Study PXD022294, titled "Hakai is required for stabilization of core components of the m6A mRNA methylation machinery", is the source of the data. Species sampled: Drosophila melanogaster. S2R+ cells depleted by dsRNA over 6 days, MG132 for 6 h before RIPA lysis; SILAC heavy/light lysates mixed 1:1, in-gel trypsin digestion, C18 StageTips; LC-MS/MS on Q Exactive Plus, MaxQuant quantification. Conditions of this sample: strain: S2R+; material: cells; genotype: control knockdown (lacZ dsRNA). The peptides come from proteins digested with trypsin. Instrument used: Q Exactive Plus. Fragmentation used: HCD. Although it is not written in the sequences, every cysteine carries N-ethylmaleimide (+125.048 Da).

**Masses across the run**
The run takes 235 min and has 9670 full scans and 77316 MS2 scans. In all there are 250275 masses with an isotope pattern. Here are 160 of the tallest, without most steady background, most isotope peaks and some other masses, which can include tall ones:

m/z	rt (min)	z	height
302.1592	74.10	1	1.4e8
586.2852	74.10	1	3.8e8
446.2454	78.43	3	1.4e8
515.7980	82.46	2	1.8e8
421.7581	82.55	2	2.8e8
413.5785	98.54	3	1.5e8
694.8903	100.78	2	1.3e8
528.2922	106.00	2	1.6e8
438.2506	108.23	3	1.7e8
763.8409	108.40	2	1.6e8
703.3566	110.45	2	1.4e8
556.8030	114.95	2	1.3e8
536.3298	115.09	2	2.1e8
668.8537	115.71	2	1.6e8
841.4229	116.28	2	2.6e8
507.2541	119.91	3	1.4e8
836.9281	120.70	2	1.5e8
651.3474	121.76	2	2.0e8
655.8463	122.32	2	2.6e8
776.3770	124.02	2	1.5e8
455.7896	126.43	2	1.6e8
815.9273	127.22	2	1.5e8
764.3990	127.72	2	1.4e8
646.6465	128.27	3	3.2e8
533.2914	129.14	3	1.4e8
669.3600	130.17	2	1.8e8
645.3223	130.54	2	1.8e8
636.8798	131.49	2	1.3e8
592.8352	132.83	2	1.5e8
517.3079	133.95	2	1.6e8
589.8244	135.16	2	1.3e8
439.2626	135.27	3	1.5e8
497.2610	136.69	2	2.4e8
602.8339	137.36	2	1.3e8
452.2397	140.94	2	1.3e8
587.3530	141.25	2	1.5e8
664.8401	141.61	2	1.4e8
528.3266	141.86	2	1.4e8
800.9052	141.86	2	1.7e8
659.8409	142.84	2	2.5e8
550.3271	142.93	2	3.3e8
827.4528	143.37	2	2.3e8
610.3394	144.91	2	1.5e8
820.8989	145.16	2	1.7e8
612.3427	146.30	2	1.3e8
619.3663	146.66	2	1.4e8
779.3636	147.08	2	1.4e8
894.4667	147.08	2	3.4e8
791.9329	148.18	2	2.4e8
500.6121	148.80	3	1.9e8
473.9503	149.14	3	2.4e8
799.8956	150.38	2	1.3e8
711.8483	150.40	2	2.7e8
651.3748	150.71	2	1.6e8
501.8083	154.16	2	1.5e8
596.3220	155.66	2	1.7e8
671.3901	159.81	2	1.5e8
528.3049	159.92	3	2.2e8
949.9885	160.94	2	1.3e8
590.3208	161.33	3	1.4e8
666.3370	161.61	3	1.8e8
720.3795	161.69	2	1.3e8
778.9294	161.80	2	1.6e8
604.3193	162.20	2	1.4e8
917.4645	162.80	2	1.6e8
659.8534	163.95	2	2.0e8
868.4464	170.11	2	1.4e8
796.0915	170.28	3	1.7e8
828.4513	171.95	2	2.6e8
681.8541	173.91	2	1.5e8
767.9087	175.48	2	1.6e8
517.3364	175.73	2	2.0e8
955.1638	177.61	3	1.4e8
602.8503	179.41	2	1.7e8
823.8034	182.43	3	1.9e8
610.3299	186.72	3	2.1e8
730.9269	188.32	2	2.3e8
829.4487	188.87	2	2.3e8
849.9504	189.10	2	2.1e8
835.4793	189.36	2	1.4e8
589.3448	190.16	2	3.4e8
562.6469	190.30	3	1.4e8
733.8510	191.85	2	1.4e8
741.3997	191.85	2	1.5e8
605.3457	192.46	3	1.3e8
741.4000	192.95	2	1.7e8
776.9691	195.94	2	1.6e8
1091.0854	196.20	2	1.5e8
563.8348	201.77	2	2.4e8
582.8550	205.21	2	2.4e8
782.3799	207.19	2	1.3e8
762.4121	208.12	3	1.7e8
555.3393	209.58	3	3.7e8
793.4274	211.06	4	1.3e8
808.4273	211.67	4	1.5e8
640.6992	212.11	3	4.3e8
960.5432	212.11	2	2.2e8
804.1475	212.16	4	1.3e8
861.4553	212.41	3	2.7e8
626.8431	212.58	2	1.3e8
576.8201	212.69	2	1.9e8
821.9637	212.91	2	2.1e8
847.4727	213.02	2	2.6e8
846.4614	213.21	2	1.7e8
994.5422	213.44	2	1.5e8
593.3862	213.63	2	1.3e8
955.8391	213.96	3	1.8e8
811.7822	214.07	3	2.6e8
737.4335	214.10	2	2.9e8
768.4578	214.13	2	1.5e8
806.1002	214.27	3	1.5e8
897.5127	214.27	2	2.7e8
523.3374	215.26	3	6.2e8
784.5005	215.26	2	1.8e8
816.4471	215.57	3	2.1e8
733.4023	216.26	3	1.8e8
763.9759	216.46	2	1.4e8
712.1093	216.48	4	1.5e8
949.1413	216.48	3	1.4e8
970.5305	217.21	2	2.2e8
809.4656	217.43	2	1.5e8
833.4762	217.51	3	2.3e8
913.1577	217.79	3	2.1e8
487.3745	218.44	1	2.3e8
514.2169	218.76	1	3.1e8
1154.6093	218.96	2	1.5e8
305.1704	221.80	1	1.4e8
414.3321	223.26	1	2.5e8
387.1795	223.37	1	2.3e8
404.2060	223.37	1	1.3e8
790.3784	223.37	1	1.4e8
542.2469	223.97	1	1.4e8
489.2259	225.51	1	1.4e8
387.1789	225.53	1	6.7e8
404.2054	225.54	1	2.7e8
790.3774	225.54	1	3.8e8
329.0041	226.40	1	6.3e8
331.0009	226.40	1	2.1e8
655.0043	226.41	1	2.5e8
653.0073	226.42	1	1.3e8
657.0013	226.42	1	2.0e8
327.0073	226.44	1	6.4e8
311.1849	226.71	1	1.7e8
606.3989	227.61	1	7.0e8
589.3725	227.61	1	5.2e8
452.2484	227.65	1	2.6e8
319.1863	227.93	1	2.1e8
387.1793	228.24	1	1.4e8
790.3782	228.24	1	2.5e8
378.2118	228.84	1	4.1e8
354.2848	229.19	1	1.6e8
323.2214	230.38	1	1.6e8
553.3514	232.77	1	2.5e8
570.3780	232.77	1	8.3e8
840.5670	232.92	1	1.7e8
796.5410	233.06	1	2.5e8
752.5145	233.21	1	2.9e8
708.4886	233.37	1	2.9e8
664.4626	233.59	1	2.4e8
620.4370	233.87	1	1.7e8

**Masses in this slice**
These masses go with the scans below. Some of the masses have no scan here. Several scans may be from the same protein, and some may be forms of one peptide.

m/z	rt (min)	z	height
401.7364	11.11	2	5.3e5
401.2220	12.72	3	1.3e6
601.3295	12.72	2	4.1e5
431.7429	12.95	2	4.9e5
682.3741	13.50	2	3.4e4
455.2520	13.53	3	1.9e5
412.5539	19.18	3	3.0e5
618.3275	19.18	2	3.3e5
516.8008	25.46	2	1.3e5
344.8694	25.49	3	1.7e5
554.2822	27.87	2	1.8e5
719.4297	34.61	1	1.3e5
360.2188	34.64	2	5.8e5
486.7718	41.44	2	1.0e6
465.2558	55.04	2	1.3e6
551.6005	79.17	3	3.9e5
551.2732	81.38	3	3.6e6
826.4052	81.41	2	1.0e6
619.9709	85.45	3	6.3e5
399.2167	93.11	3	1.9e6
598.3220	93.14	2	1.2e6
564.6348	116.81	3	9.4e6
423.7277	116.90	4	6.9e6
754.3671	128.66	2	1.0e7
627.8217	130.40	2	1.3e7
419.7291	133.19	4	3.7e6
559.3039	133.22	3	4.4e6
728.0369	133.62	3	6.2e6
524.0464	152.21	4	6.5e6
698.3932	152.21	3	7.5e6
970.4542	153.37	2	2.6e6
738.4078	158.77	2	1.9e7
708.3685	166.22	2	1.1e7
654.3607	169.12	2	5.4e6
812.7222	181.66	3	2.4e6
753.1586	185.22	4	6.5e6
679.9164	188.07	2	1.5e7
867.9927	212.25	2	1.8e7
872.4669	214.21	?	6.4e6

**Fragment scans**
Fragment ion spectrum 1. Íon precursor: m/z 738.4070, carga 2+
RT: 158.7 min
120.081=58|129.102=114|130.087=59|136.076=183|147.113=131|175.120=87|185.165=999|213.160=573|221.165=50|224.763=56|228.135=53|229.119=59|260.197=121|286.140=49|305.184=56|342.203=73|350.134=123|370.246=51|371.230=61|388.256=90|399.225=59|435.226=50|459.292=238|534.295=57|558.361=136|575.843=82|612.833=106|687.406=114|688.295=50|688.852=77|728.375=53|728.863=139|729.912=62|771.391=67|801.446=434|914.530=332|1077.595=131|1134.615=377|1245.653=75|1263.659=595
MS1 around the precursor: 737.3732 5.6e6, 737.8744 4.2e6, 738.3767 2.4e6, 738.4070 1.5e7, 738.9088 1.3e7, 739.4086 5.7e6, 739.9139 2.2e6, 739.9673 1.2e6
Labelled peaks: 185.165 a2, 1263.659 y11, 213.160 b2, 801.446 y7, 1134.615 y10, 914.530 y8, 459.292 y4, 136.076 Y immonium, 558.361 y5, 1077.595 y9, 147.113 y1, 350.134 int EGY, 260.197 y2, 129.102 y1-H2O, 687.406 y6, 388.256 y3, 1245.653 y11-H2O, 342.203 b3, 371.230 y3-NH3, 399.225 b4, 229.119 int VE, 130.087 y1-NH3, 228.135 int LN, 370.246 y3-H2O, 286.140 int VEG
Call: LVEGYLNEVAQIK, 99%

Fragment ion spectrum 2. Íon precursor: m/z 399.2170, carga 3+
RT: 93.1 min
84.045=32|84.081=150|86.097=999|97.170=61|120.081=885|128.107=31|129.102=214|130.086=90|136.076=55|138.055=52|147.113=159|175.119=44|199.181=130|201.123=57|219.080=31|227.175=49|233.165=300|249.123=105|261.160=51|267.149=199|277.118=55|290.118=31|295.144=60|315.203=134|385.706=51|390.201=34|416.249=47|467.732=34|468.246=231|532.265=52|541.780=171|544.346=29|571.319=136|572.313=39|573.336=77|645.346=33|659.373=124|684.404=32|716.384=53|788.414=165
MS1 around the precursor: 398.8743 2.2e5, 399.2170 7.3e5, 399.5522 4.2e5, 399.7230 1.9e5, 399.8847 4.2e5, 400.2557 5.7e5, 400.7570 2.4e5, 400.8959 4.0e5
Labelled peaks: 86.097 L/I immonium, 120.081 F immonium, 233.165 a2, 468.246 y8^2, 129.102 y1-H2O, 267.149 int FF-CO, 541.780 y9^2, 788.414 y7, 147.113 y1, 84.081 K-NH3 immonium, 315.203 y3, 659.373 y6, 249.123 int FE-CO, 130.086 y1-NH3, 295.144 int FF, 201.123 y2-NH3, 277.118 int FE, 385.706 y7-H2O^2, 261.160 b2, 416.249 y4, 84.045 E-H2O immonium, 544.346 y5
Call: LFFEDKTPAK, 99%

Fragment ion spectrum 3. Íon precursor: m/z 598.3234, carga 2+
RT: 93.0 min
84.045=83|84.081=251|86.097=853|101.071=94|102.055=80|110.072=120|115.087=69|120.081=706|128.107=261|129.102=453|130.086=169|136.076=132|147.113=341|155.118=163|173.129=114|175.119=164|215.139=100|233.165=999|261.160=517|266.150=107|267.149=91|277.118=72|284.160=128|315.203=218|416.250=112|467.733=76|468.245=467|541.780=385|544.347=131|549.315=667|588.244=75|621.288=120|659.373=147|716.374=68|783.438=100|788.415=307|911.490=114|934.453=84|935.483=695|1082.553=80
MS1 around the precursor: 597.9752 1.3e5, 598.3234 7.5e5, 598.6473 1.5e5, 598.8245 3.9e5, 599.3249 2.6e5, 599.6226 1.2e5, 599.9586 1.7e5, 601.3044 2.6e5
Same neutral mass as scan 2, at another charge and at about the same time. The peaks in common include that scan's y1, y3, y4, y5, y6, y7, y8^2 and y9^2.
Labelled peaks: 233.165 a2, 86.097 L/I immonium, 120.081 F immonium, 935.483 y8, 261.160 b2, 468.245 y8^2, 129.102 y1-H2O, 541.780 y9^2, 147.113 y1, 788.415 y7, 84.081 K-NH3 immonium, 315.203 y3, 130.086 y1-NH3, 659.373 y6, 544.347 y5, 416.250 y4, 84.045 E-H2O immonium, 1082.553 y9, 102.055 E immonium, 277.118 int FE
Call: LFFEDKTPAK, 99%

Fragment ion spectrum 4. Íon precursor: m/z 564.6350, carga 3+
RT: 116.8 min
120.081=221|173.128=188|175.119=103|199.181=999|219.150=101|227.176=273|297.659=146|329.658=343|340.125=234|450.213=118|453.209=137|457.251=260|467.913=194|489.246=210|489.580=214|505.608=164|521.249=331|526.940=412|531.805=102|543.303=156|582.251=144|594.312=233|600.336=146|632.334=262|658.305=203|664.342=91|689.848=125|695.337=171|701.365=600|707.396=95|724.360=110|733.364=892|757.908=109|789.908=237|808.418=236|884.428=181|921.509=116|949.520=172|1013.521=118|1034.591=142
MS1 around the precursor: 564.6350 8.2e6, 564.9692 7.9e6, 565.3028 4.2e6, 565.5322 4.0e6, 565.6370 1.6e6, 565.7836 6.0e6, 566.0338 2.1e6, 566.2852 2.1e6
Labelled peaks: 199.181 a2, 733.364 y12^2, 701.365 y12-CH4SO^2, 526.940 y13^3, 329.658 y5^2, 521.249 y4, 227.176 b2, 632.334 y10^2, 457.251 y4-CH4SO, 789.908 y13^2, 808.418 b7, 340.125 int SDH, 594.312 y5-CH4SO, 489.580 y12^3 M+1, 489.246 y12^3, 658.305 y5, 949.520 y8-CH4SO, 543.303 precursor-CH4SO^3, 297.659 y5-CH4SO^2, 600.336 y10-CH4SO^2, 1034.591 b9, 453.209 int LSDH, 689.848 y11^2, 1013.521 y8, 450.213 y3, 921.509 b8, 724.360 y12-H2O^2, 757.908 y13-CH4SO^2, 175.119 y1, 707.396 y6-CH4SO
Call: LLSDHLELLHAQM[Oxidation]R, 99%

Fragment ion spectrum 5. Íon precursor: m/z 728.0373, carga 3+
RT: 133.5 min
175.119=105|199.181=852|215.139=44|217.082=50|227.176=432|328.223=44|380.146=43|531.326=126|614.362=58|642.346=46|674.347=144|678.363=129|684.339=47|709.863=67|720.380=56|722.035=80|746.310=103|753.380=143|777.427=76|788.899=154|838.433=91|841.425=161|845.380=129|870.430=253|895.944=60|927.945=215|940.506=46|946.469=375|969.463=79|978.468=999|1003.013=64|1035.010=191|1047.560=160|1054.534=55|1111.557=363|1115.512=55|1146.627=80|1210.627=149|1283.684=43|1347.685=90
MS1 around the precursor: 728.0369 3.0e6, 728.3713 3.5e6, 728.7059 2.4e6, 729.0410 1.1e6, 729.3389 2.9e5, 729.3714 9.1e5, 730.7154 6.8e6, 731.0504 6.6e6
Labelled peaks: 978.468 y18^2, 199.181 a2, 227.176 b2, 946.469 y18-CH4SO^2, 1111.557 y10, 870.430 y16^2, 927.945 y17^2, 1035.010 y19^2, 841.425 y7, 1047.560 y10-CH4SO, 788.899 y15^2, 1210.627 y11, 674.347 y12^2, 753.380 y14^2, 678.363 y6, 531.326 y5, 175.119 y1, 838.433 y16-CH4SO^2, 1347.685 y12, 722.035 precursor-H2O^3, 1146.627 y11-CH4SO, 969.463 y18-H2O^2, 777.427 y7-CH4SO, 709.863 y13^2, 1003.013 y19-CH4SO^2, 895.944 y17-CH4SO^2, 614.362 y6-CH4SO, 1054.534 y9, 217.082 int TD, 642.346 y12-CH4SO^2, 328.223 b3, 215.139 int LT, 1283.684 y12-CH4SO, 380.146 int TDY
Call: ILTDYASAHVGNVYM[Oxidation]GTVVR, 99%

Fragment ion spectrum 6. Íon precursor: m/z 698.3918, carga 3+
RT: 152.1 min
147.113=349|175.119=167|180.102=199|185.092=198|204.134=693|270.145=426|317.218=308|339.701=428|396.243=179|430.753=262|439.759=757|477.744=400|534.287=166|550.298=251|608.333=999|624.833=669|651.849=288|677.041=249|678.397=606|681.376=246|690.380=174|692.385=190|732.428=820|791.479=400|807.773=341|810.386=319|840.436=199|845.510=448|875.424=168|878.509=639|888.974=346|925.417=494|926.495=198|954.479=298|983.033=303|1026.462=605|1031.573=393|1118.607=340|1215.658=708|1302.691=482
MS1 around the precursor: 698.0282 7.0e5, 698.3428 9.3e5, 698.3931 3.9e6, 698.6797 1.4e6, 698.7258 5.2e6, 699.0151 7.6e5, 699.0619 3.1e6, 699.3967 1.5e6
Labelled peaks: 608.333 y12^2, 732.428 y7, 439.759 b8^2, 1215.658 y12, 204.134 y2, 624.833 b12^2, 878.509 b8, 678.397 b6, 1302.691 y13, 845.510 y8, 339.701 b6^2, 791.479 b7, 1031.573 y10, 147.113 y1, 888.974 b17^2, 1118.607 y11, 317.218 y3, 983.033 y19^2, 651.849 y13^2, 430.753 b8-H2O^2, 681.376 b13^2, 185.092 int SP, 926.495 y18^2, 692.385 precursor-H2O^3, 396.243 b7^2
Call: KLDIAHISPSGELSTNLIGK, 99%
Probable co-eluting peptide: KTHGYPGVNITDFTNSWR (3+, m/z 698.35): 175.119 y1, 810.386 y6, 840.436 b8, 925.417 y7, 954.479 b9, 1026.462 y8

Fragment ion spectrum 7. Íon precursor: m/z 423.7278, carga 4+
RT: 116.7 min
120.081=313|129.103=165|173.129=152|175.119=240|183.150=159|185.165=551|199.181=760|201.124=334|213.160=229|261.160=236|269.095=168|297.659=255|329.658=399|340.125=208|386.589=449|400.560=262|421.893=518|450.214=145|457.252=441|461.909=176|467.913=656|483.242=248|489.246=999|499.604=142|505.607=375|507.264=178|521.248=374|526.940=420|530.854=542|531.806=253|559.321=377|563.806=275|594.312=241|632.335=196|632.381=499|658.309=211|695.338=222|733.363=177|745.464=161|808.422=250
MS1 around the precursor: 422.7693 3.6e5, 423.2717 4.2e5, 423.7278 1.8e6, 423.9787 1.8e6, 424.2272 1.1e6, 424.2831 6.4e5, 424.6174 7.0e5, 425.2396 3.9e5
The same neutral mass as scan 4, in a different charge state and at about the same time. Shared peaks include scan 4's y3, y4, y5, y5^2, y10^2, y12^2, y12^3 and y13^3.
Labelled peaks: 489.246 y12^3, 199.181 a2, 421.893 y10^3, 457.252 y4-CH4SO, 526.940 y13^3, 329.658 y5^2, 521.248 y4, 563.806 y9^2, 297.659 y5-CH4SO^2, 531.806 y9-CH4SO^2, 808.422 b7, 594.312 y5-CH4SO, 175.119 y1, 658.309 y5, 340.125 int SDH, 632.335 y10^2, 507.264 y8^2, 733.363 y12^2, 450.214 y3
Call: LLSDHLELLHAQM[Oxidation]R, 99%

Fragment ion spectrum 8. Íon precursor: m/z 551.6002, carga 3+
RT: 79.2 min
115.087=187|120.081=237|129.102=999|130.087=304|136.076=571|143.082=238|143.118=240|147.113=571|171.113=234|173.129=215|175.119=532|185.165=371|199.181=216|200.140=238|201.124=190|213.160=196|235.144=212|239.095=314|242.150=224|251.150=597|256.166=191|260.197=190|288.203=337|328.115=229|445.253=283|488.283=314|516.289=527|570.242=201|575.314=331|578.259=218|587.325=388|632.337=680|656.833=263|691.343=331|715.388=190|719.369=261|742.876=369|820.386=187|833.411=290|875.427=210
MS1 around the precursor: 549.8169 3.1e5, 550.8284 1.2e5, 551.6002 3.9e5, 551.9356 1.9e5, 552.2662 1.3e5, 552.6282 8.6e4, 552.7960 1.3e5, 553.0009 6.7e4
Labelled peaks: 632.337 y6, 251.150 b2, 175.119 y1, 288.203 y2, 691.343 b6, 575.314 y5, 488.283 y4, 833.411 y8, 719.369 y7, 328.115 int PN[Deamidated]D, 578.259 b5, 570.242 int PN[Deamidated]DIE, 820.386 b7
Call: LHPN[Deamidated]DIENSGSAELR, 95%

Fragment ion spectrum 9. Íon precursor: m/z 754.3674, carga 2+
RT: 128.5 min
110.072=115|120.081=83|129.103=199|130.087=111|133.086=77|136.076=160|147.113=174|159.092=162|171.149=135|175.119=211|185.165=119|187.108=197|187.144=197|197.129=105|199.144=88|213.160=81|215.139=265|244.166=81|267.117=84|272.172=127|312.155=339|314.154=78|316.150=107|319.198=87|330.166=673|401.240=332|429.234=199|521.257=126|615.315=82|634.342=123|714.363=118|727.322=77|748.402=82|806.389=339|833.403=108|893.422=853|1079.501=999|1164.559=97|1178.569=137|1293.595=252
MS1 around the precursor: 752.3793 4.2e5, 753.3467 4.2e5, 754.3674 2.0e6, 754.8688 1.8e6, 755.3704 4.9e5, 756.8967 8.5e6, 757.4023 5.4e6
Labelled peaks: 1079.501 y10, 893.422 y9, 330.166 b3, 312.155 b3-H2O, 806.389 y8, 401.240 a4, 215.139 b2, 1293.595 y12, 129.103 y1-H2O, 429.234 b4, 187.144 a2, 147.113 y1, 159.092 W immonium, 1178.569 y11, 521.257 y5, 634.342 y6, 130.087 y1-NH3, 316.150 int TDV, 197.129 b2-H2O, 319.198 y3, 615.315 b5
Call: LTDVWSGDLSDTAK, 99%

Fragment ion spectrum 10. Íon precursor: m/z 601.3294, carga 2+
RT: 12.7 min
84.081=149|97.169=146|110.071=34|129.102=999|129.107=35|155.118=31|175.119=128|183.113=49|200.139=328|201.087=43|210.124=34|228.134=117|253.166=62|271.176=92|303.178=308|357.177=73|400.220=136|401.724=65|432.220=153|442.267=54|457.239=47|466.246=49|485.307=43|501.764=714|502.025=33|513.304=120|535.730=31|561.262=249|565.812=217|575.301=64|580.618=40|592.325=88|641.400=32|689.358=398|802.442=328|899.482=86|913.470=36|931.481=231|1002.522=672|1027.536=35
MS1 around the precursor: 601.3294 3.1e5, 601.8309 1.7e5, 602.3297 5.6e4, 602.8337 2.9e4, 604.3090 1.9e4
Labelled peaks: 501.764 y8^2, 1002.522 y8, 689.358 y5, 200.139 b2, 802.442 y6, 303.178 y2, 561.262 y4, 931.481 y7, 565.812 y9^2, 432.220 y3, 84.081 K-NH3 immonium, 400.220 b4, 175.119 y1, 513.304 b5, 271.176 b3, 592.325 precursor-H2O^2, 899.482 b8, 401.724 y6^2, 253.166 b3-H2O, 442.267 int KAEI, 183.113 b2-NH3, 466.246 y7^2, 457.239 y7-H2O^2, 485.307 a5, 201.087 int AE, 913.470 y7-H2O, 1027.536 b9, 641.400 b6
Call: AKAEIKEEQR, 99%

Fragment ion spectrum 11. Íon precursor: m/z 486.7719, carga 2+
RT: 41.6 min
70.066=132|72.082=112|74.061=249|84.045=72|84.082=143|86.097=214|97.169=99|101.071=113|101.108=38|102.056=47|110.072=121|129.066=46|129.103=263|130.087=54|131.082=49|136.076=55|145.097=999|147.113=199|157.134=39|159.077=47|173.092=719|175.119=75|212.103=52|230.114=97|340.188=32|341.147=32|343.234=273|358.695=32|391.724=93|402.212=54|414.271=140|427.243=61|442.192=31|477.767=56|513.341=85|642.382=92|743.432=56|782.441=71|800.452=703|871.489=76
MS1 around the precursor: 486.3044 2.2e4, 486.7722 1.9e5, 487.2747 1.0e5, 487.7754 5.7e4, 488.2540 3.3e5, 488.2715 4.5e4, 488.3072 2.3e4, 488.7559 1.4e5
Labelled peaks: 145.097 a2, 173.092 b2, 800.452 y8, 343.234 y3, 129.103 y1-H2O, 74.061 a1, 147.113 y1, 84.082 K-NH3 immonium, 414.271 y4, 70.066 P immonium, 101.071 int AG-CO, 72.082 V immonium, 230.114 b3, 391.724 y8-H2O^2, 642.382 y6, 513.341 y5, 871.489 y9, 84.045 E-H2O immonium, 782.441 y8-H2O, 427.243 y9-H2O^2, 477.767 precursor-H2O^2, 743.432 y7, 130.087 y1-NH3, 212.103 b3-H2O, 131.082 int GT-CO, 159.077 int GT, 102.056 E immonium, 129.066 int AG, 101.108 K immonium, 442.192 b5-H2O
Call: TAGTEVAPVK, 99%

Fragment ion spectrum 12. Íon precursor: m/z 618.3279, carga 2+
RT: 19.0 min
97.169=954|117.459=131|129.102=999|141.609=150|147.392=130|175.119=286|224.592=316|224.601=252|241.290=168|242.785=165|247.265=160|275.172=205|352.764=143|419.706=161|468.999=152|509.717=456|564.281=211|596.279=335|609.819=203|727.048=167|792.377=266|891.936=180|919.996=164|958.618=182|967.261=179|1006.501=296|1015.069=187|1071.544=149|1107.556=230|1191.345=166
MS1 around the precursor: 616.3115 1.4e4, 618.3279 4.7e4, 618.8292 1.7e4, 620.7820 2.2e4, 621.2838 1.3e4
Labelled peaks: 129.102 y1-H2O, 1006.501 y9, 792.377 y7, 1107.556 y10, 275.172 y2, 609.819 precursor-NH3^2, 1071.544 b10-H2O
Call: KTTIEETSAQK, 90%

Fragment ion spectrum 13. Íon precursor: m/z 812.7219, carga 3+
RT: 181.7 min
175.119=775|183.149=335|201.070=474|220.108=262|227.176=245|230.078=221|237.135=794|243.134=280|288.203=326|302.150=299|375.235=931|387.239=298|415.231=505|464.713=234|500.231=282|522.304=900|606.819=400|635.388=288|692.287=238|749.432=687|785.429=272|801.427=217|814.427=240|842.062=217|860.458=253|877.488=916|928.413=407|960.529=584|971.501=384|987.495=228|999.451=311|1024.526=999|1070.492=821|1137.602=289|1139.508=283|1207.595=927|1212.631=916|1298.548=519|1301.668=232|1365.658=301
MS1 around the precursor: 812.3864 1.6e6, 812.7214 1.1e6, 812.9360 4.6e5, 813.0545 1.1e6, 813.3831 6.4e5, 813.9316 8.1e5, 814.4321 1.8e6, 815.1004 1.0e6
Labelled peaks: 1024.526 y8, 375.235 y3, 877.488 y7, 522.304 y4, 1070.492 b11, 237.135 b2, 175.119 y1, 749.432 y6, 960.529 y8-CH4SO, 1298.548 b12, 928.413 b9, 288.203 y2, 999.451 b10, 1365.658 y10, 1137.602 y9, 635.388 y5, 500.231 b10^2, 860.458 y7-NH3, 464.713 b9^2, 1301.668 y10-CH4SO
Call: VHPAGSYTDAACIM[Oxidation]QNIFSLR with an M+1 precursor, 99%

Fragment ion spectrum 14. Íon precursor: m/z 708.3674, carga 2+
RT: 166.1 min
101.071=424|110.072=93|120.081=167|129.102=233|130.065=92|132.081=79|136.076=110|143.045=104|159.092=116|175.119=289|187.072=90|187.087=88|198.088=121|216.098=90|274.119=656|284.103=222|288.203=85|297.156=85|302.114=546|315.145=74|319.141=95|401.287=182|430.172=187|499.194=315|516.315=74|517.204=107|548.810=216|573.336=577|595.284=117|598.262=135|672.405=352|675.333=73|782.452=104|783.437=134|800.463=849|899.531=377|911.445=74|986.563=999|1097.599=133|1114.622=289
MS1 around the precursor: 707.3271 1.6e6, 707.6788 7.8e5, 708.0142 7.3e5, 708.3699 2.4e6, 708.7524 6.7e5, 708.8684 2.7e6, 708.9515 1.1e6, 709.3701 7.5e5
Labelled peaks: 986.563 y9, 800.463 y7, 274.119 a2, 573.336 y5, 302.114 b2, 101.071 Q immonium, 899.531 y8, 672.405 y6, 499.194 b4-H2O, 1114.622 y10, 175.119 y1, 284.103 b2-H2O, 548.810 y10-H2O^2, 430.172 b3, 401.287 y3, 598.262 b5-H2O, 783.437 y7-NH3, 1097.599 y10-NH3, 198.088 int QS-H2O, 159.092 W immonium, 517.204 b4, 782.452 y7-H2O, 216.098 int QS, 288.203 y2, 516.315 y4, 315.145 int WQ
Call: DWQSVQVGDIIR, 99%

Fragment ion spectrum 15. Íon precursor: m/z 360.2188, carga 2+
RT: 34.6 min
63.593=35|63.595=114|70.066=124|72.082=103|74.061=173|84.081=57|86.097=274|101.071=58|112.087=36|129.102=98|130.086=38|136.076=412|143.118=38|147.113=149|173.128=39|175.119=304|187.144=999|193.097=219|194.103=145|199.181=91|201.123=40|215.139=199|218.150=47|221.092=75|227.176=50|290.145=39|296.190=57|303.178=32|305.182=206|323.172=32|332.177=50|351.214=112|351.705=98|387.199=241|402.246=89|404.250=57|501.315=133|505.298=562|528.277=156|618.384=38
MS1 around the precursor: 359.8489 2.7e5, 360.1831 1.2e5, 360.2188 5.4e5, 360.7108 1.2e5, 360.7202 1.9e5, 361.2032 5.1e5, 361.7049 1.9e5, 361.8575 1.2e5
Labelled peaks: 187.144 a2, 505.298 y5, 86.097 L/I immonium, 305.182 y3, 215.139 b2, 74.061 a1, 147.113 y1, 351.214 precursor-H2O^2, 72.082 V immonium, 351.705 precursor-NH3^2, 129.102 y1-H2O, 84.081 K-NH3 immonium, 404.250 y4, 218.150 y2, 201.123 y2-NH3, 130.086 y1-NH3, 618.384 y6
Call: TLTVSAK, 99%

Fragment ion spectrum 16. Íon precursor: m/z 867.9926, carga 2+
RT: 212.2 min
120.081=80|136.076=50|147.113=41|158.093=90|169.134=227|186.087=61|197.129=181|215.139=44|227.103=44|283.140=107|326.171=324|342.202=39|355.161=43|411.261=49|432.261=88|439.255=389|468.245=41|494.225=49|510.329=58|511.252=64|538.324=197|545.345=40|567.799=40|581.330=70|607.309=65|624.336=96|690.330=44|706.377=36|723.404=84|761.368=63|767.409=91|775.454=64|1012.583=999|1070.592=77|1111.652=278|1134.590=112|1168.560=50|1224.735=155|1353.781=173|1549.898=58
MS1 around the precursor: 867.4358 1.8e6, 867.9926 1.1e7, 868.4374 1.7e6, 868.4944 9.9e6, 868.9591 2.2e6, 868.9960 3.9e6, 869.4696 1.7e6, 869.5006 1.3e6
Labelled peaks: 1012.583 y8, 439.255 int PVEL, 326.171 int PVE, 1111.652 y9, 169.134 int PV-CO, 538.324 int PVELV, 197.129 int PV, 1353.781 y11, 1224.735 y10, 283.140 b3, 624.336 b6, 767.409 int PEQLLW, 158.093 a2, 432.261 y3, 723.404 b7, 581.330 int PEQLL, 607.309 b6-NH3, 775.454 y13^2, 511.252 b5, 186.087 b2, 1549.898 y13, 494.225 b5-NH3, 227.103 int PE, 355.161 int PEQ, 468.245 int PEQL, 147.113 y1, 545.345 y4, 342.202 int VEL, 706.377 b7-NH3
Call: NAPVELVPEQLLWVK, 99%

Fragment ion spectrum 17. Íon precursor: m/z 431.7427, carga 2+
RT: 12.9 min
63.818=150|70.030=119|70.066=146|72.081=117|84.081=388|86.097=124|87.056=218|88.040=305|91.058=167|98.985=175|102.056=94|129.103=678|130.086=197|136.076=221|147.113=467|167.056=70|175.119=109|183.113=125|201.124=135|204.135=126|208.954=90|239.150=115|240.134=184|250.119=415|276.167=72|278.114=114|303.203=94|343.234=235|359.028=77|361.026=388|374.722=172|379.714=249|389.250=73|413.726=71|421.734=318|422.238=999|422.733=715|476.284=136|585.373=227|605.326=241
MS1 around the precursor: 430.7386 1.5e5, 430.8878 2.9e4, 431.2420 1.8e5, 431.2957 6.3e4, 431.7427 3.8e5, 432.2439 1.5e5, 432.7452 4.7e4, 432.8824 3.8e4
Labelled peaks: 422.733 precursor-H2O^2, 129.103 y1-H2O, 147.113 y1, 250.119 a2, 84.081 K-NH3 immonium, 343.234 y3, 585.373 y5, 136.076 Y immonium, 87.056 a1, 130.086 y1-NH3, 374.722 y6^2, 70.066 P immonium, 72.081 V immonium, 278.114 b2
Call: NYNKPVK, 98%

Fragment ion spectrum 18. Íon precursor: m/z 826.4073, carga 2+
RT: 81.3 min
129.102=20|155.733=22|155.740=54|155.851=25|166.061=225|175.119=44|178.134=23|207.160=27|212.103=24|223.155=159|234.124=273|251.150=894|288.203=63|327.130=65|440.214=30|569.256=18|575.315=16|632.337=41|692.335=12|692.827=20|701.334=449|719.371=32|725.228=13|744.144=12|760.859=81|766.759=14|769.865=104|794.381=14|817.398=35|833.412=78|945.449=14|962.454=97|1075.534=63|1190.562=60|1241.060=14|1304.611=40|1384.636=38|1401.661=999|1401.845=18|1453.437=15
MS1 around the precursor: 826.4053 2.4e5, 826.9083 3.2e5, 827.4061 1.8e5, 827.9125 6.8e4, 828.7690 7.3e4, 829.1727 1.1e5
Compared with scan 8, the neutral mass is about 0.98 Da lighter. Shared peaks include that scan's b2, y1, y2, y5, y6, y7 and y8.
Labelled peaks: 1401.661 y13, 251.150 b2, 701.334 y13^2, 223.155 a2, 769.865 y14^2, 962.454 y9, 760.859 y14-H2O^2, 833.412 y8, 327.130 int PND, 288.203 y2, 1075.534 y10, 1190.562 y11, 175.119 y1, 632.337 y6, 1304.611 y12, 1384.636 y13-NH3, 817.398 precursor-H2O^2, 719.371 y7, 440.214 int PNDI, 212.103 int PN, 692.827 y13-NH3^2, 569.256 int PNDIE, 575.315 y5, 692.335 y13-H2O^2
Call: LHPNDIENSGSAELR, 99%

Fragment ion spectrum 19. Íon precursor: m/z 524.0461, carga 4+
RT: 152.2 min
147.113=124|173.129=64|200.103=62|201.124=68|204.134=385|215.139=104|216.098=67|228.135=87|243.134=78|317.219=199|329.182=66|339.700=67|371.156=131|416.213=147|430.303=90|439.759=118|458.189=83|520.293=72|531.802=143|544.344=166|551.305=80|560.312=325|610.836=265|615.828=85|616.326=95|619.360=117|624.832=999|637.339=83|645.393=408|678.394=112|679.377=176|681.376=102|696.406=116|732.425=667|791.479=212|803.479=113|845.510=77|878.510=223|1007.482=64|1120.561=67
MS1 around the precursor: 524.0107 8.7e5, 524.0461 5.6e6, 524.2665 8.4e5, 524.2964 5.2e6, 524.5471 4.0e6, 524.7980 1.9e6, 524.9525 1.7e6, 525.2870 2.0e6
The same neutral mass as scan 6, at another charge and at about the same time. Recurring here: scan 6's b8^2, b12^2, b13^2, y1, y2, y3, y7 and y8.
Labelled peaks: 624.832 b12^2, 732.425 y7, 645.393 y6, 204.134 y2, 560.312 b11^2, 878.510 b8, 791.479 b7, 317.219 y3, 544.344 y5, 416.213 int LSTN, 531.802 b10^2, 371.156 int PSGE, 147.113 y1, 439.759 b8^2, 678.394 b6, 215.139 int EL-CO, 681.376 b13^2, 616.326 b12-NH3^2, 430.303 y4, 228.135 int NL, 615.828 b12-H2O^2, 551.305 b11-H2O^2, 243.134 int EL, 845.510 y8, 201.124 int IS, 339.700 b6^2, 216.098 int TN, 329.182 int TNL, 173.129 int IS-CO
Call: KLDIAHISPSGELSTNLIGK, 99%

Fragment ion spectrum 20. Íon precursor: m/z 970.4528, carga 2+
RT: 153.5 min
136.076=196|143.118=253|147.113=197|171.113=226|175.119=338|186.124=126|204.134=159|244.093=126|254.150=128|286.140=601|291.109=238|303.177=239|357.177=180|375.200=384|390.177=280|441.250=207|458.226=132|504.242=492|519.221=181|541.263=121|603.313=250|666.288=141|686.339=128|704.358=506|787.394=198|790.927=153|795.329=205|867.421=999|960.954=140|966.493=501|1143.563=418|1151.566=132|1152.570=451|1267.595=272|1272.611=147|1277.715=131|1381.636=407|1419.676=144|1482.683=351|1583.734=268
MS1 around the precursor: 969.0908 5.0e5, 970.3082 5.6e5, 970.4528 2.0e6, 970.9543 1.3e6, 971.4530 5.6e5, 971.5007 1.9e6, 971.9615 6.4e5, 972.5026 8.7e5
Labelled peaks: 867.421 y8, 286.140 b3, 704.358 y7, 966.493 y9, 504.242 y5, 1152.570 y10, 1381.636 y12, 375.200 y4, 1482.683 y13, 1267.595 y11, 1583.734 y14, 143.118 a2, 603.313 y6, 171.113 b2, 147.113 y1, 136.076 Y immonium, 357.177 b4, 204.134 y2, 458.226 b5, 186.124 y2-H2O, 541.263 b6-H2O
Call: GIDATTNDWVYTVEGNGK, 99%

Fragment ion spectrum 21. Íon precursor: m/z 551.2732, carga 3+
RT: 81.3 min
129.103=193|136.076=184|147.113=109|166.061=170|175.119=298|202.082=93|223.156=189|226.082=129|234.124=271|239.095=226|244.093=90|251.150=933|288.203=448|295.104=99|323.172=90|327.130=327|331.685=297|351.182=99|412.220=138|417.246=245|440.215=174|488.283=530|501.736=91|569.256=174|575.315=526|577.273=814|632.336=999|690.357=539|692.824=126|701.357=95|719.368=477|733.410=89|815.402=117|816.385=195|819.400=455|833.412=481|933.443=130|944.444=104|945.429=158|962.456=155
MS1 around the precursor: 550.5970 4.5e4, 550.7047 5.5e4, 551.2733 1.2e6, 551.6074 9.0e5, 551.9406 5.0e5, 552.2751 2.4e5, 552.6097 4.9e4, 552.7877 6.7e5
Same neutral mass as scan 18, in a different charge state and at about the same time. Shared peaks include scan 18's b2, y1, y2, y5, y6, y7, y8 and y9.
Labelled peaks: 632.336 y6, 251.150 b2, 577.273 b5, 690.357 b6, 488.283 y4, 575.315 y5, 833.412 y8, 719.368 y7, 819.400 b7, 288.203 y2, 327.130 int PND, 175.119 y1, 417.246 y3, 816.385 y8-NH3, 223.156 a2, 569.256 int PNDIE, 440.215 int PNDI, 945.429 y9-NH3, 962.456 y9, 933.443 b8, 226.082 int EN-H2O, 692.824 y13-NH3^2, 815.402 y8-H2O, 944.444 y9-H2O, 351.182 y7-H2O^2, 701.357 y7-H2O, 202.082 int NS, 501.736 b9-H2O^2, 244.093 int EN
Call: LHPNDIENSGSAELR, 99%

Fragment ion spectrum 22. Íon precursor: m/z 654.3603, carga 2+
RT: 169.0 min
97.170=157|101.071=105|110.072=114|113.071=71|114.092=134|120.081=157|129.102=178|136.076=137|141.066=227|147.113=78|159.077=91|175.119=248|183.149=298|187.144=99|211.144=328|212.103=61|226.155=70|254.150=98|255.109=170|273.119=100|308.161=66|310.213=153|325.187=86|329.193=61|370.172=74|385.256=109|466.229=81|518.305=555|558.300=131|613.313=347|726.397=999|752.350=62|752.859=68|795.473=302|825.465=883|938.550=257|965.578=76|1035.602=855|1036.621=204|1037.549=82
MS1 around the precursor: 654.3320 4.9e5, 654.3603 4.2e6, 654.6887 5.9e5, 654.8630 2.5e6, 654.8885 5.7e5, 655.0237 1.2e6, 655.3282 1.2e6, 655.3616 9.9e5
Labelled peaks: 726.397 y5, 825.465 y6, 1035.602 y8, 518.305 y8^2, 613.313 y4, 211.144 int PL, 183.149 int PL-CO, 938.550 y7, 175.119 y1, 141.066 b2-H2O, 255.109 b3-H2O, 310.213 int PLV, 385.256 y3, 273.119 b3, 159.077 b2, 325.187 int NPL, 466.229 b5-NH3, 370.172 b4, 212.103 int NP
Call: GTNPLVICPIR, 99%

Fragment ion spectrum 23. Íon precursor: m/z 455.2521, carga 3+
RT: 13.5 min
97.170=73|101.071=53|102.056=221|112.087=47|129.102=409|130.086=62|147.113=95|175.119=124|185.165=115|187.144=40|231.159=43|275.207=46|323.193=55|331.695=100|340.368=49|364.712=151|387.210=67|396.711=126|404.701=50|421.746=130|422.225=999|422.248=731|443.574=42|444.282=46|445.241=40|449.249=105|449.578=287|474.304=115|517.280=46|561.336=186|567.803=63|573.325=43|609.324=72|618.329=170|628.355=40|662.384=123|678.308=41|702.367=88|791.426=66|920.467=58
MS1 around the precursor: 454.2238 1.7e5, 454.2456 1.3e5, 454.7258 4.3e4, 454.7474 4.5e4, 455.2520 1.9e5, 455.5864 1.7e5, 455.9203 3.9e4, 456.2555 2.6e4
Labelled peaks: 129.102 y1-H2O, 449.578 precursor-NH3^3, 102.056 E immonium, 561.336 y5, 618.329 y11^2, 662.384 y6, 474.304 y4, 449.249 precursor-H2O^3, 331.695 y6^2, 147.113 y1, 702.367 b6, 609.324 b11^2, 387.210 y7-H2O^2, 791.426 y7, 567.803 y10^2, 130.086 y1-NH3, 920.467 y8, 101.071 Q immonium, 444.282 b4, 517.280 y9^2, 275.207 y2, 573.325 b5
Call: KTTIEETSAQKK, 99%

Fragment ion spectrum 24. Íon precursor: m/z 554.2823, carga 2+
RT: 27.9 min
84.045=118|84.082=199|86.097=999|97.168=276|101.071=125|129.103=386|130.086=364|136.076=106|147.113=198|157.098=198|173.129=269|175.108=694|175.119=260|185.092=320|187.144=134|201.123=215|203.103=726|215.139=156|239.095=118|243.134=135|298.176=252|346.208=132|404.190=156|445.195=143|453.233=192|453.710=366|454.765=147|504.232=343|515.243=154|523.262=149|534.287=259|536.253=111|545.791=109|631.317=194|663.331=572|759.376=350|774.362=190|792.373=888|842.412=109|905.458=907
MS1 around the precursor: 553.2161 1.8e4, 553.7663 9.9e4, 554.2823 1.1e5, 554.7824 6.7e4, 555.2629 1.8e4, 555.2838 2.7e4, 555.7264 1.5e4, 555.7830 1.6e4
Labelled peaks: 86.097 L/I immonium, 905.458 y8, 792.373 y7, 203.103 b2, 175.108 a2, 663.331 y6, 129.103 y1-H2O, 130.086 y1-NH3, 185.092 b2-H2O, 534.287 y5, 298.176 b3-H2O, 84.082 K-NH3 immonium, 147.113 y1, 453.233 y8^2, 774.362 y7-H2O, 215.139 int TI, 243.134 int IE, 187.144 int TI-CO, 346.208 y3, 101.071 Q immonium, 84.045 E-H2O immonium
Call: TTIEETSAQK, 99%

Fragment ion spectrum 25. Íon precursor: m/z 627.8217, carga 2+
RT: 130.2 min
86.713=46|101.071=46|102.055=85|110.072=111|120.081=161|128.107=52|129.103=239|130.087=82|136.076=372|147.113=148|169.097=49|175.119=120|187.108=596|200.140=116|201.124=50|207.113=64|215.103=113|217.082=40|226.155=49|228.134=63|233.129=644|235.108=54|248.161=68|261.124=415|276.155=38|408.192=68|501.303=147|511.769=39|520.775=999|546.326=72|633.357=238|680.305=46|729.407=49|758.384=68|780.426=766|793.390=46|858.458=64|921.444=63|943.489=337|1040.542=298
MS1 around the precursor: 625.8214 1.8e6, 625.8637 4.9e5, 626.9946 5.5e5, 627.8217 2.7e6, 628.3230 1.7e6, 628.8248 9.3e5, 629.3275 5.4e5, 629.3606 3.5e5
Labelled peaks: 520.775 y9^2, 780.426 y7, 233.129 int PY-CO, 187.108 a2, 261.124 int PY, 136.076 Y immonium, 943.489 y8, 1040.542 y9, 129.103 y1-H2O, 633.357 y6, 120.081 F immonium, 147.113 y1, 215.103 b2, 130.087 y1-NH3, 546.326 y5, 248.161 y2, 408.192 int PYF, 207.113 int FS-CO, 235.108 int FS, 680.305 int PYFSGQ, 101.071 Q immonium, 511.769 y9-H2O^2
Call: DVPYFSGQLTK, 99%

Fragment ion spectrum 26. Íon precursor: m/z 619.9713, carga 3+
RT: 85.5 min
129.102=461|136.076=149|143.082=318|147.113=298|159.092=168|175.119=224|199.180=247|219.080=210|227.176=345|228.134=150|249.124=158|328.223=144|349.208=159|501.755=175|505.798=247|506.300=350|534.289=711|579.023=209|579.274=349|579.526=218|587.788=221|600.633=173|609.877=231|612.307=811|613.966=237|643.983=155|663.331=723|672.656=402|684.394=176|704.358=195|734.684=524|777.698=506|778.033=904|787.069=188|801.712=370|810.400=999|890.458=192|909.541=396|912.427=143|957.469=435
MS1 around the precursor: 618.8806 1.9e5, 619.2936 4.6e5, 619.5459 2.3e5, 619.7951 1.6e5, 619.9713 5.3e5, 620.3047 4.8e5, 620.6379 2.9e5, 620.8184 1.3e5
Labelled peaks: 810.400 y7, 663.331 y6, 534.289 y5, 129.102 y1-H2O, 957.469 y8, 147.113 y1, 613.966 precursor-H2O^3, 349.208 y3
Call: QNLKENSSFFEGQTTK, 90%

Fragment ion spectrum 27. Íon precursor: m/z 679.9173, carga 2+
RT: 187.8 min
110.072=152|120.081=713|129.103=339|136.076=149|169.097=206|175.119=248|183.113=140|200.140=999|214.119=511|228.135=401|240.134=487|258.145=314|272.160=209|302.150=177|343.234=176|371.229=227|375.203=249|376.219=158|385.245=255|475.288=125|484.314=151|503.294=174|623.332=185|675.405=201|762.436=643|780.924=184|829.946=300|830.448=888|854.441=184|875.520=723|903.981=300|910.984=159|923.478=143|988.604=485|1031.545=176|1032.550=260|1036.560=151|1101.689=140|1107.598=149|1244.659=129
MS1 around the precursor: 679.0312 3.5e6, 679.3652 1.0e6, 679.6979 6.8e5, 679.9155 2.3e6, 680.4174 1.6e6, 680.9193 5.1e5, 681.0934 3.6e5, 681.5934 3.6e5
Labelled peaks: 200.140 y2-H2O, 875.520 y9, 762.436 y8, 240.134 b3-H2O, 988.604 y10, 129.103 y1-H2O, 258.145 b3, 385.245 int SALL, 371.229 b4, 272.160 int SAL, 169.097 b2-H2O, 675.405 y7, 343.234 a4, 376.219 y4, 484.314 b5, 1101.689 y11, 475.288 y5
Call: VSALLLSSLVGTAK, 99%

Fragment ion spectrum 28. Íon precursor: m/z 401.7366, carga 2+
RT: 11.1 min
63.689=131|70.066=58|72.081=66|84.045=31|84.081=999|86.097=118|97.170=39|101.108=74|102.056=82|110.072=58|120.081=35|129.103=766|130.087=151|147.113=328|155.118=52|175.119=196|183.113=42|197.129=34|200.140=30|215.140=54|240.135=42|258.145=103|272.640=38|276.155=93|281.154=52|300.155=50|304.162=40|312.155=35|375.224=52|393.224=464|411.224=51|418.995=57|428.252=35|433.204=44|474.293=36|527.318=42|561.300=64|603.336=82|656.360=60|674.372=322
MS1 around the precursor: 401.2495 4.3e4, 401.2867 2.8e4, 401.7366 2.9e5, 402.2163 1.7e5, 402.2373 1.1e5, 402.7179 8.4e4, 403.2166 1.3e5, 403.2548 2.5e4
Labelled peaks: 84.081 K-NH3 immonium, 129.103 y1-H2O, 393.224 precursor-NH3^2, 147.113 y1, 674.372 y6, 130.087 y1-NH3, 258.145 y2-H2O, 276.155 y2, 603.336 y5, 102.056 E immonium, 101.108 a1, 72.081 V immonium, 656.360 b6, 375.224 y3, 411.224 b4-NH3, 300.155 int AEV, 527.318 b5, 183.113 b2-NH3, 474.293 y4, 312.155 b3-NH3, 428.252 b4, 84.045 E-H2O immonium, 200.140 b2
Call: KAEVVEK, 99%

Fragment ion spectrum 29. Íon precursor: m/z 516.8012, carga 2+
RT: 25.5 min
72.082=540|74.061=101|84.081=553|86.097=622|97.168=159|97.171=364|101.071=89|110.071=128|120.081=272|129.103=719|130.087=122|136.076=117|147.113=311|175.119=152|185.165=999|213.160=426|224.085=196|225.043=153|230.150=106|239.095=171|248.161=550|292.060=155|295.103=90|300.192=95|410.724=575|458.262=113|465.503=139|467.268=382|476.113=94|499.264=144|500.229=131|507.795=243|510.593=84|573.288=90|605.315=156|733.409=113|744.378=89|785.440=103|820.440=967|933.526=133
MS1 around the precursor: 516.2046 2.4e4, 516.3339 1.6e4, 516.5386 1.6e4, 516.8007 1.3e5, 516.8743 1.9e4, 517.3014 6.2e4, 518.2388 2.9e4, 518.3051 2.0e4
Labelled peaks: 185.165 a2, 820.440 y7, 129.103 y1-H2O, 86.097 L/I immonium, 410.724 y7^2, 84.081 K-NH3 immonium, 248.161 y2, 72.082 V immonium, 213.160 b2, 467.268 y8^2, 147.113 y1, 507.795 precursor-H2O^2, 605.315 y5, 933.526 y8, 130.087 y1-NH3, 458.262 y4-H2O, 733.409 y6, 230.150 y2-H2O, 785.440 b7, 74.061 T immonium, 300.192 b3
Call: VLSKEVETK, 99%

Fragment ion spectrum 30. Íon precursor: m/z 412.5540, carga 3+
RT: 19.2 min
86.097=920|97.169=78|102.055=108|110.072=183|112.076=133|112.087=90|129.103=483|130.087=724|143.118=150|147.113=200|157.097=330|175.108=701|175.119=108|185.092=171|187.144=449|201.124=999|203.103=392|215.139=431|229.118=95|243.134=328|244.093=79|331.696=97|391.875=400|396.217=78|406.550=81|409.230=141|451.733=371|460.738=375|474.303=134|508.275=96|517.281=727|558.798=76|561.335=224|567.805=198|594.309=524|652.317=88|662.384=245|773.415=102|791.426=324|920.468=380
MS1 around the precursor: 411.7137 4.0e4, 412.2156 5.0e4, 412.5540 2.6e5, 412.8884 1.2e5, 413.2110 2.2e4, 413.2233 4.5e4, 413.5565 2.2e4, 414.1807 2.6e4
Against scan 24, the neutral mass is about 128.09 Da heavier. The peaks in common include scan 24's b2 and y1. Shifted by that mass, divided by the ion's charge: scan 24's y3 to 474.303 (y4 here), y5 to 662.384 (y6 here), y6 to 791.426 (y7 here), y7 to 920.468 (y8 here), y8^2 to 517.281 (y9^2 here).
Labelled peaks: 86.097 L/I immonium, 517.281 y9^2, 130.087 y1-NH3, 175.108 a2, 129.103 y1-H2O, 187.144 int TI-CO, 215.139 int TI, 203.103 b2, 920.468 y8, 460.738 y8^2, 451.733 y8-H2O^2, 243.134 int IE, 791.426 y7, 662.384 y6, 561.335 y5, 147.113 y1, 567.805 y10^2, 185.092 b2-H2O, 474.303 y4, 102.055 E immonium, 773.415 y7-H2O, 331.696 y6^2, 508.275 y9-H2O^2, 406.550 precursor-H2O^3, 396.217 y7^2, 558.798 y10-H2O^2
Call: TTIEETSAQKK, 99%

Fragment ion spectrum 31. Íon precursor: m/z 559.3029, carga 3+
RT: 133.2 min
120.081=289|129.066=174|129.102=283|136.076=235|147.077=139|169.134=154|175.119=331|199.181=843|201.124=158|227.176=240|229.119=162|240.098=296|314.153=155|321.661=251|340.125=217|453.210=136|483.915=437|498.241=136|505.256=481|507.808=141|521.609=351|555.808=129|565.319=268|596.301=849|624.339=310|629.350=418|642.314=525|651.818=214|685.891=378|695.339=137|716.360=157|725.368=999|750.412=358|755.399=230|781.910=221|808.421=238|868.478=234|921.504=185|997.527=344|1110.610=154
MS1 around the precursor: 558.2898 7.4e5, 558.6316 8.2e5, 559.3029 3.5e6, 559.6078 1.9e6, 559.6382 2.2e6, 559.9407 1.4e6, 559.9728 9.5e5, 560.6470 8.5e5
Against scan 7, this peptide measures about 16.00 Da lighter. Recurring here: scan 7's b7 and y1. Shifted by that mass, divided by the ion's charge: that scan's y4 to 505.256, y5 to 642.314, y5^2 to 321.661, y9^2 to 555.808, y10^2 to 624.339.
Labelled peaks: 725.368 y12^2, 199.181 a2, 642.314 y5, 505.256 y4, 483.915 y12^3, 521.609 y13^3, 997.527 y8, 175.119 y1, 624.339 y10^2, 321.661 y5^2, 227.176 b2, 808.421 b7, 868.478 y7, 755.399 y6, 781.910 y13^2, 340.125 int SDH, 921.504 b8, 201.124 int LS, 716.360 y12-H2O^2, 1110.610 y9, 453.210 int LSDH, 555.808 y9^2
Call: LLSDHLELLHAQMR, 99%

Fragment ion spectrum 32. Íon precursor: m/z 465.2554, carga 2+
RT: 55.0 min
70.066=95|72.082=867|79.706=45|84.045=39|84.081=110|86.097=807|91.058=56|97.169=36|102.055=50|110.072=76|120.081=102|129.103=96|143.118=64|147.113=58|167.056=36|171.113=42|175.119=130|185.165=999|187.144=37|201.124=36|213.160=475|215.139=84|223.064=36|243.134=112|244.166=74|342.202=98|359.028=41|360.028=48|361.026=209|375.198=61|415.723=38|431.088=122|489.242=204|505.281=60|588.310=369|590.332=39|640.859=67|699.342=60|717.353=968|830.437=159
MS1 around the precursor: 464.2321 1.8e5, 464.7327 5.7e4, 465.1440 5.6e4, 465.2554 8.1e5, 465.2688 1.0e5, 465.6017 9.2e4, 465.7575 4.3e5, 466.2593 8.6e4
Labelled peaks: 185.165 a2, 717.353 y6, 72.082 V immonium, 86.097 L/I immonium, 213.160 b2, 588.310 y5, 489.242 y4, 830.437 y7, 175.119 y1, 243.134 int LE, 342.202 b3, 215.139 int LE-CO, 375.198 y3, 699.342 y6-H2O, 102.055 E immonium, 84.045 E-H2O immonium, 415.723 y7^2
Call: VLEVNAER, 99%

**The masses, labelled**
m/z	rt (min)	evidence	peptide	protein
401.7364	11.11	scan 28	KAEVVEK	Rrp5
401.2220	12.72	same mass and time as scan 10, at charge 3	AKAEIKEEQR	Rrp5
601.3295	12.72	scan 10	AKAEIKEEQR	Rrp5
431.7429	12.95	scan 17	NYNKPVK	Rrp5
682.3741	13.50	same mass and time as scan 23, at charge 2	KTTIEETSAQKK	Rrp5
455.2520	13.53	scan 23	KTTIEETSAQKK	Rrp5
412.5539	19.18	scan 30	TTIEETSAQKK	Rrp5
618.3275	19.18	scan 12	KTTIEETSAQK	Rrp5
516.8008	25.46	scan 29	VLSKEVETK	Rrp5
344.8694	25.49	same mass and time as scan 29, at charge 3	VLSKEVETK	Rrp5
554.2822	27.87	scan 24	TTIEETSAQK	Rrp5
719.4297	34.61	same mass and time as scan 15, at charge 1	TLTVSAK	Rrp5
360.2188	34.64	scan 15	TLTVSAK	Rrp5
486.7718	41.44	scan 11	TAGTEVAPVK	Rrp5
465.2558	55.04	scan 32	VLEVNAER	Rrp5
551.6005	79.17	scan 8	LHPN[Deamidated]DIENSGSAELR	Rrp5
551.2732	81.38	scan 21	LHPNDIENSGSAELR	Rrp5
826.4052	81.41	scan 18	LHPNDIENSGSAELR	Rrp5
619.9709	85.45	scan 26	QNLKENSSFFEGQTTK	Rrp5
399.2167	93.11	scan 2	LFFEDKTPAK	Rrp5
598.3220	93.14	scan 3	LFFEDKTPAK	Rrp5
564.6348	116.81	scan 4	LLSDHLELLHAQM[Oxidation]R	Rrp5
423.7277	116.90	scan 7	LLSDHLELLHAQM[Oxidation]R	Rrp5
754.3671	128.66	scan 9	LTDVWSGDLSDTAK	Rrp5
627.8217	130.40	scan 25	DVPYFSGQLTK	Rrp5
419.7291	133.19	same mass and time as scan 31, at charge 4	LLSDHLELLHAQMR	Rrp5
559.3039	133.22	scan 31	LLSDHLELLHAQMR	Rrp5
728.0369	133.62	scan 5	ILTDYASAHVGNVYM[Oxidation]GTVVR	Rrp5
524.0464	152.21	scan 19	KLDIAHISPSGELSTNLIGK	Rrp5
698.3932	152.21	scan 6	KLDIAHISPSGELSTNLIGK	Rrp5
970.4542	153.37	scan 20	GIDATTNDWVYTVEGNGK	Rrp5
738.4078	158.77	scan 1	LVEGYLNEVAQIK	Rrp5
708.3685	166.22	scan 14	DWQSVQVGDIIR	Rrp5
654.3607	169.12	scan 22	GTNPLVICPIR	Rrp5
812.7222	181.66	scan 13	VHPAGSYTDAACIM[Oxidation]QNIFSLR with an M+1 precursor	Rrp5
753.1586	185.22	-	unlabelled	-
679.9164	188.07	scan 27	VSALLLSSLVGTAK	Rrp5
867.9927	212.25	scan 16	NAPVELVPEQLLWVK	Rrp5
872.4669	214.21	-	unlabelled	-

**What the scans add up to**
- Scans 1, 2, 3, 4, 5, 6, 7, 8, 9, 10, 11, 12, 13, 14, 15, 16, 17, 18, 19, 20, 21, 22, 23, 24, 25, 26, 27, 28, 29, 30, 31 and 32: 26 peptides of rRNA biogenesis protein RRP5 (Rrp5, Q9VC94). These scans cover residues 496-503, 521-540, 561-576, 646-703, 722-728, 741-798, 823-854, 882-901, 923-948, 980-989, 1003-1014, 1035-1041, 1067-1076 and 1140-1149 of its 1430 residues.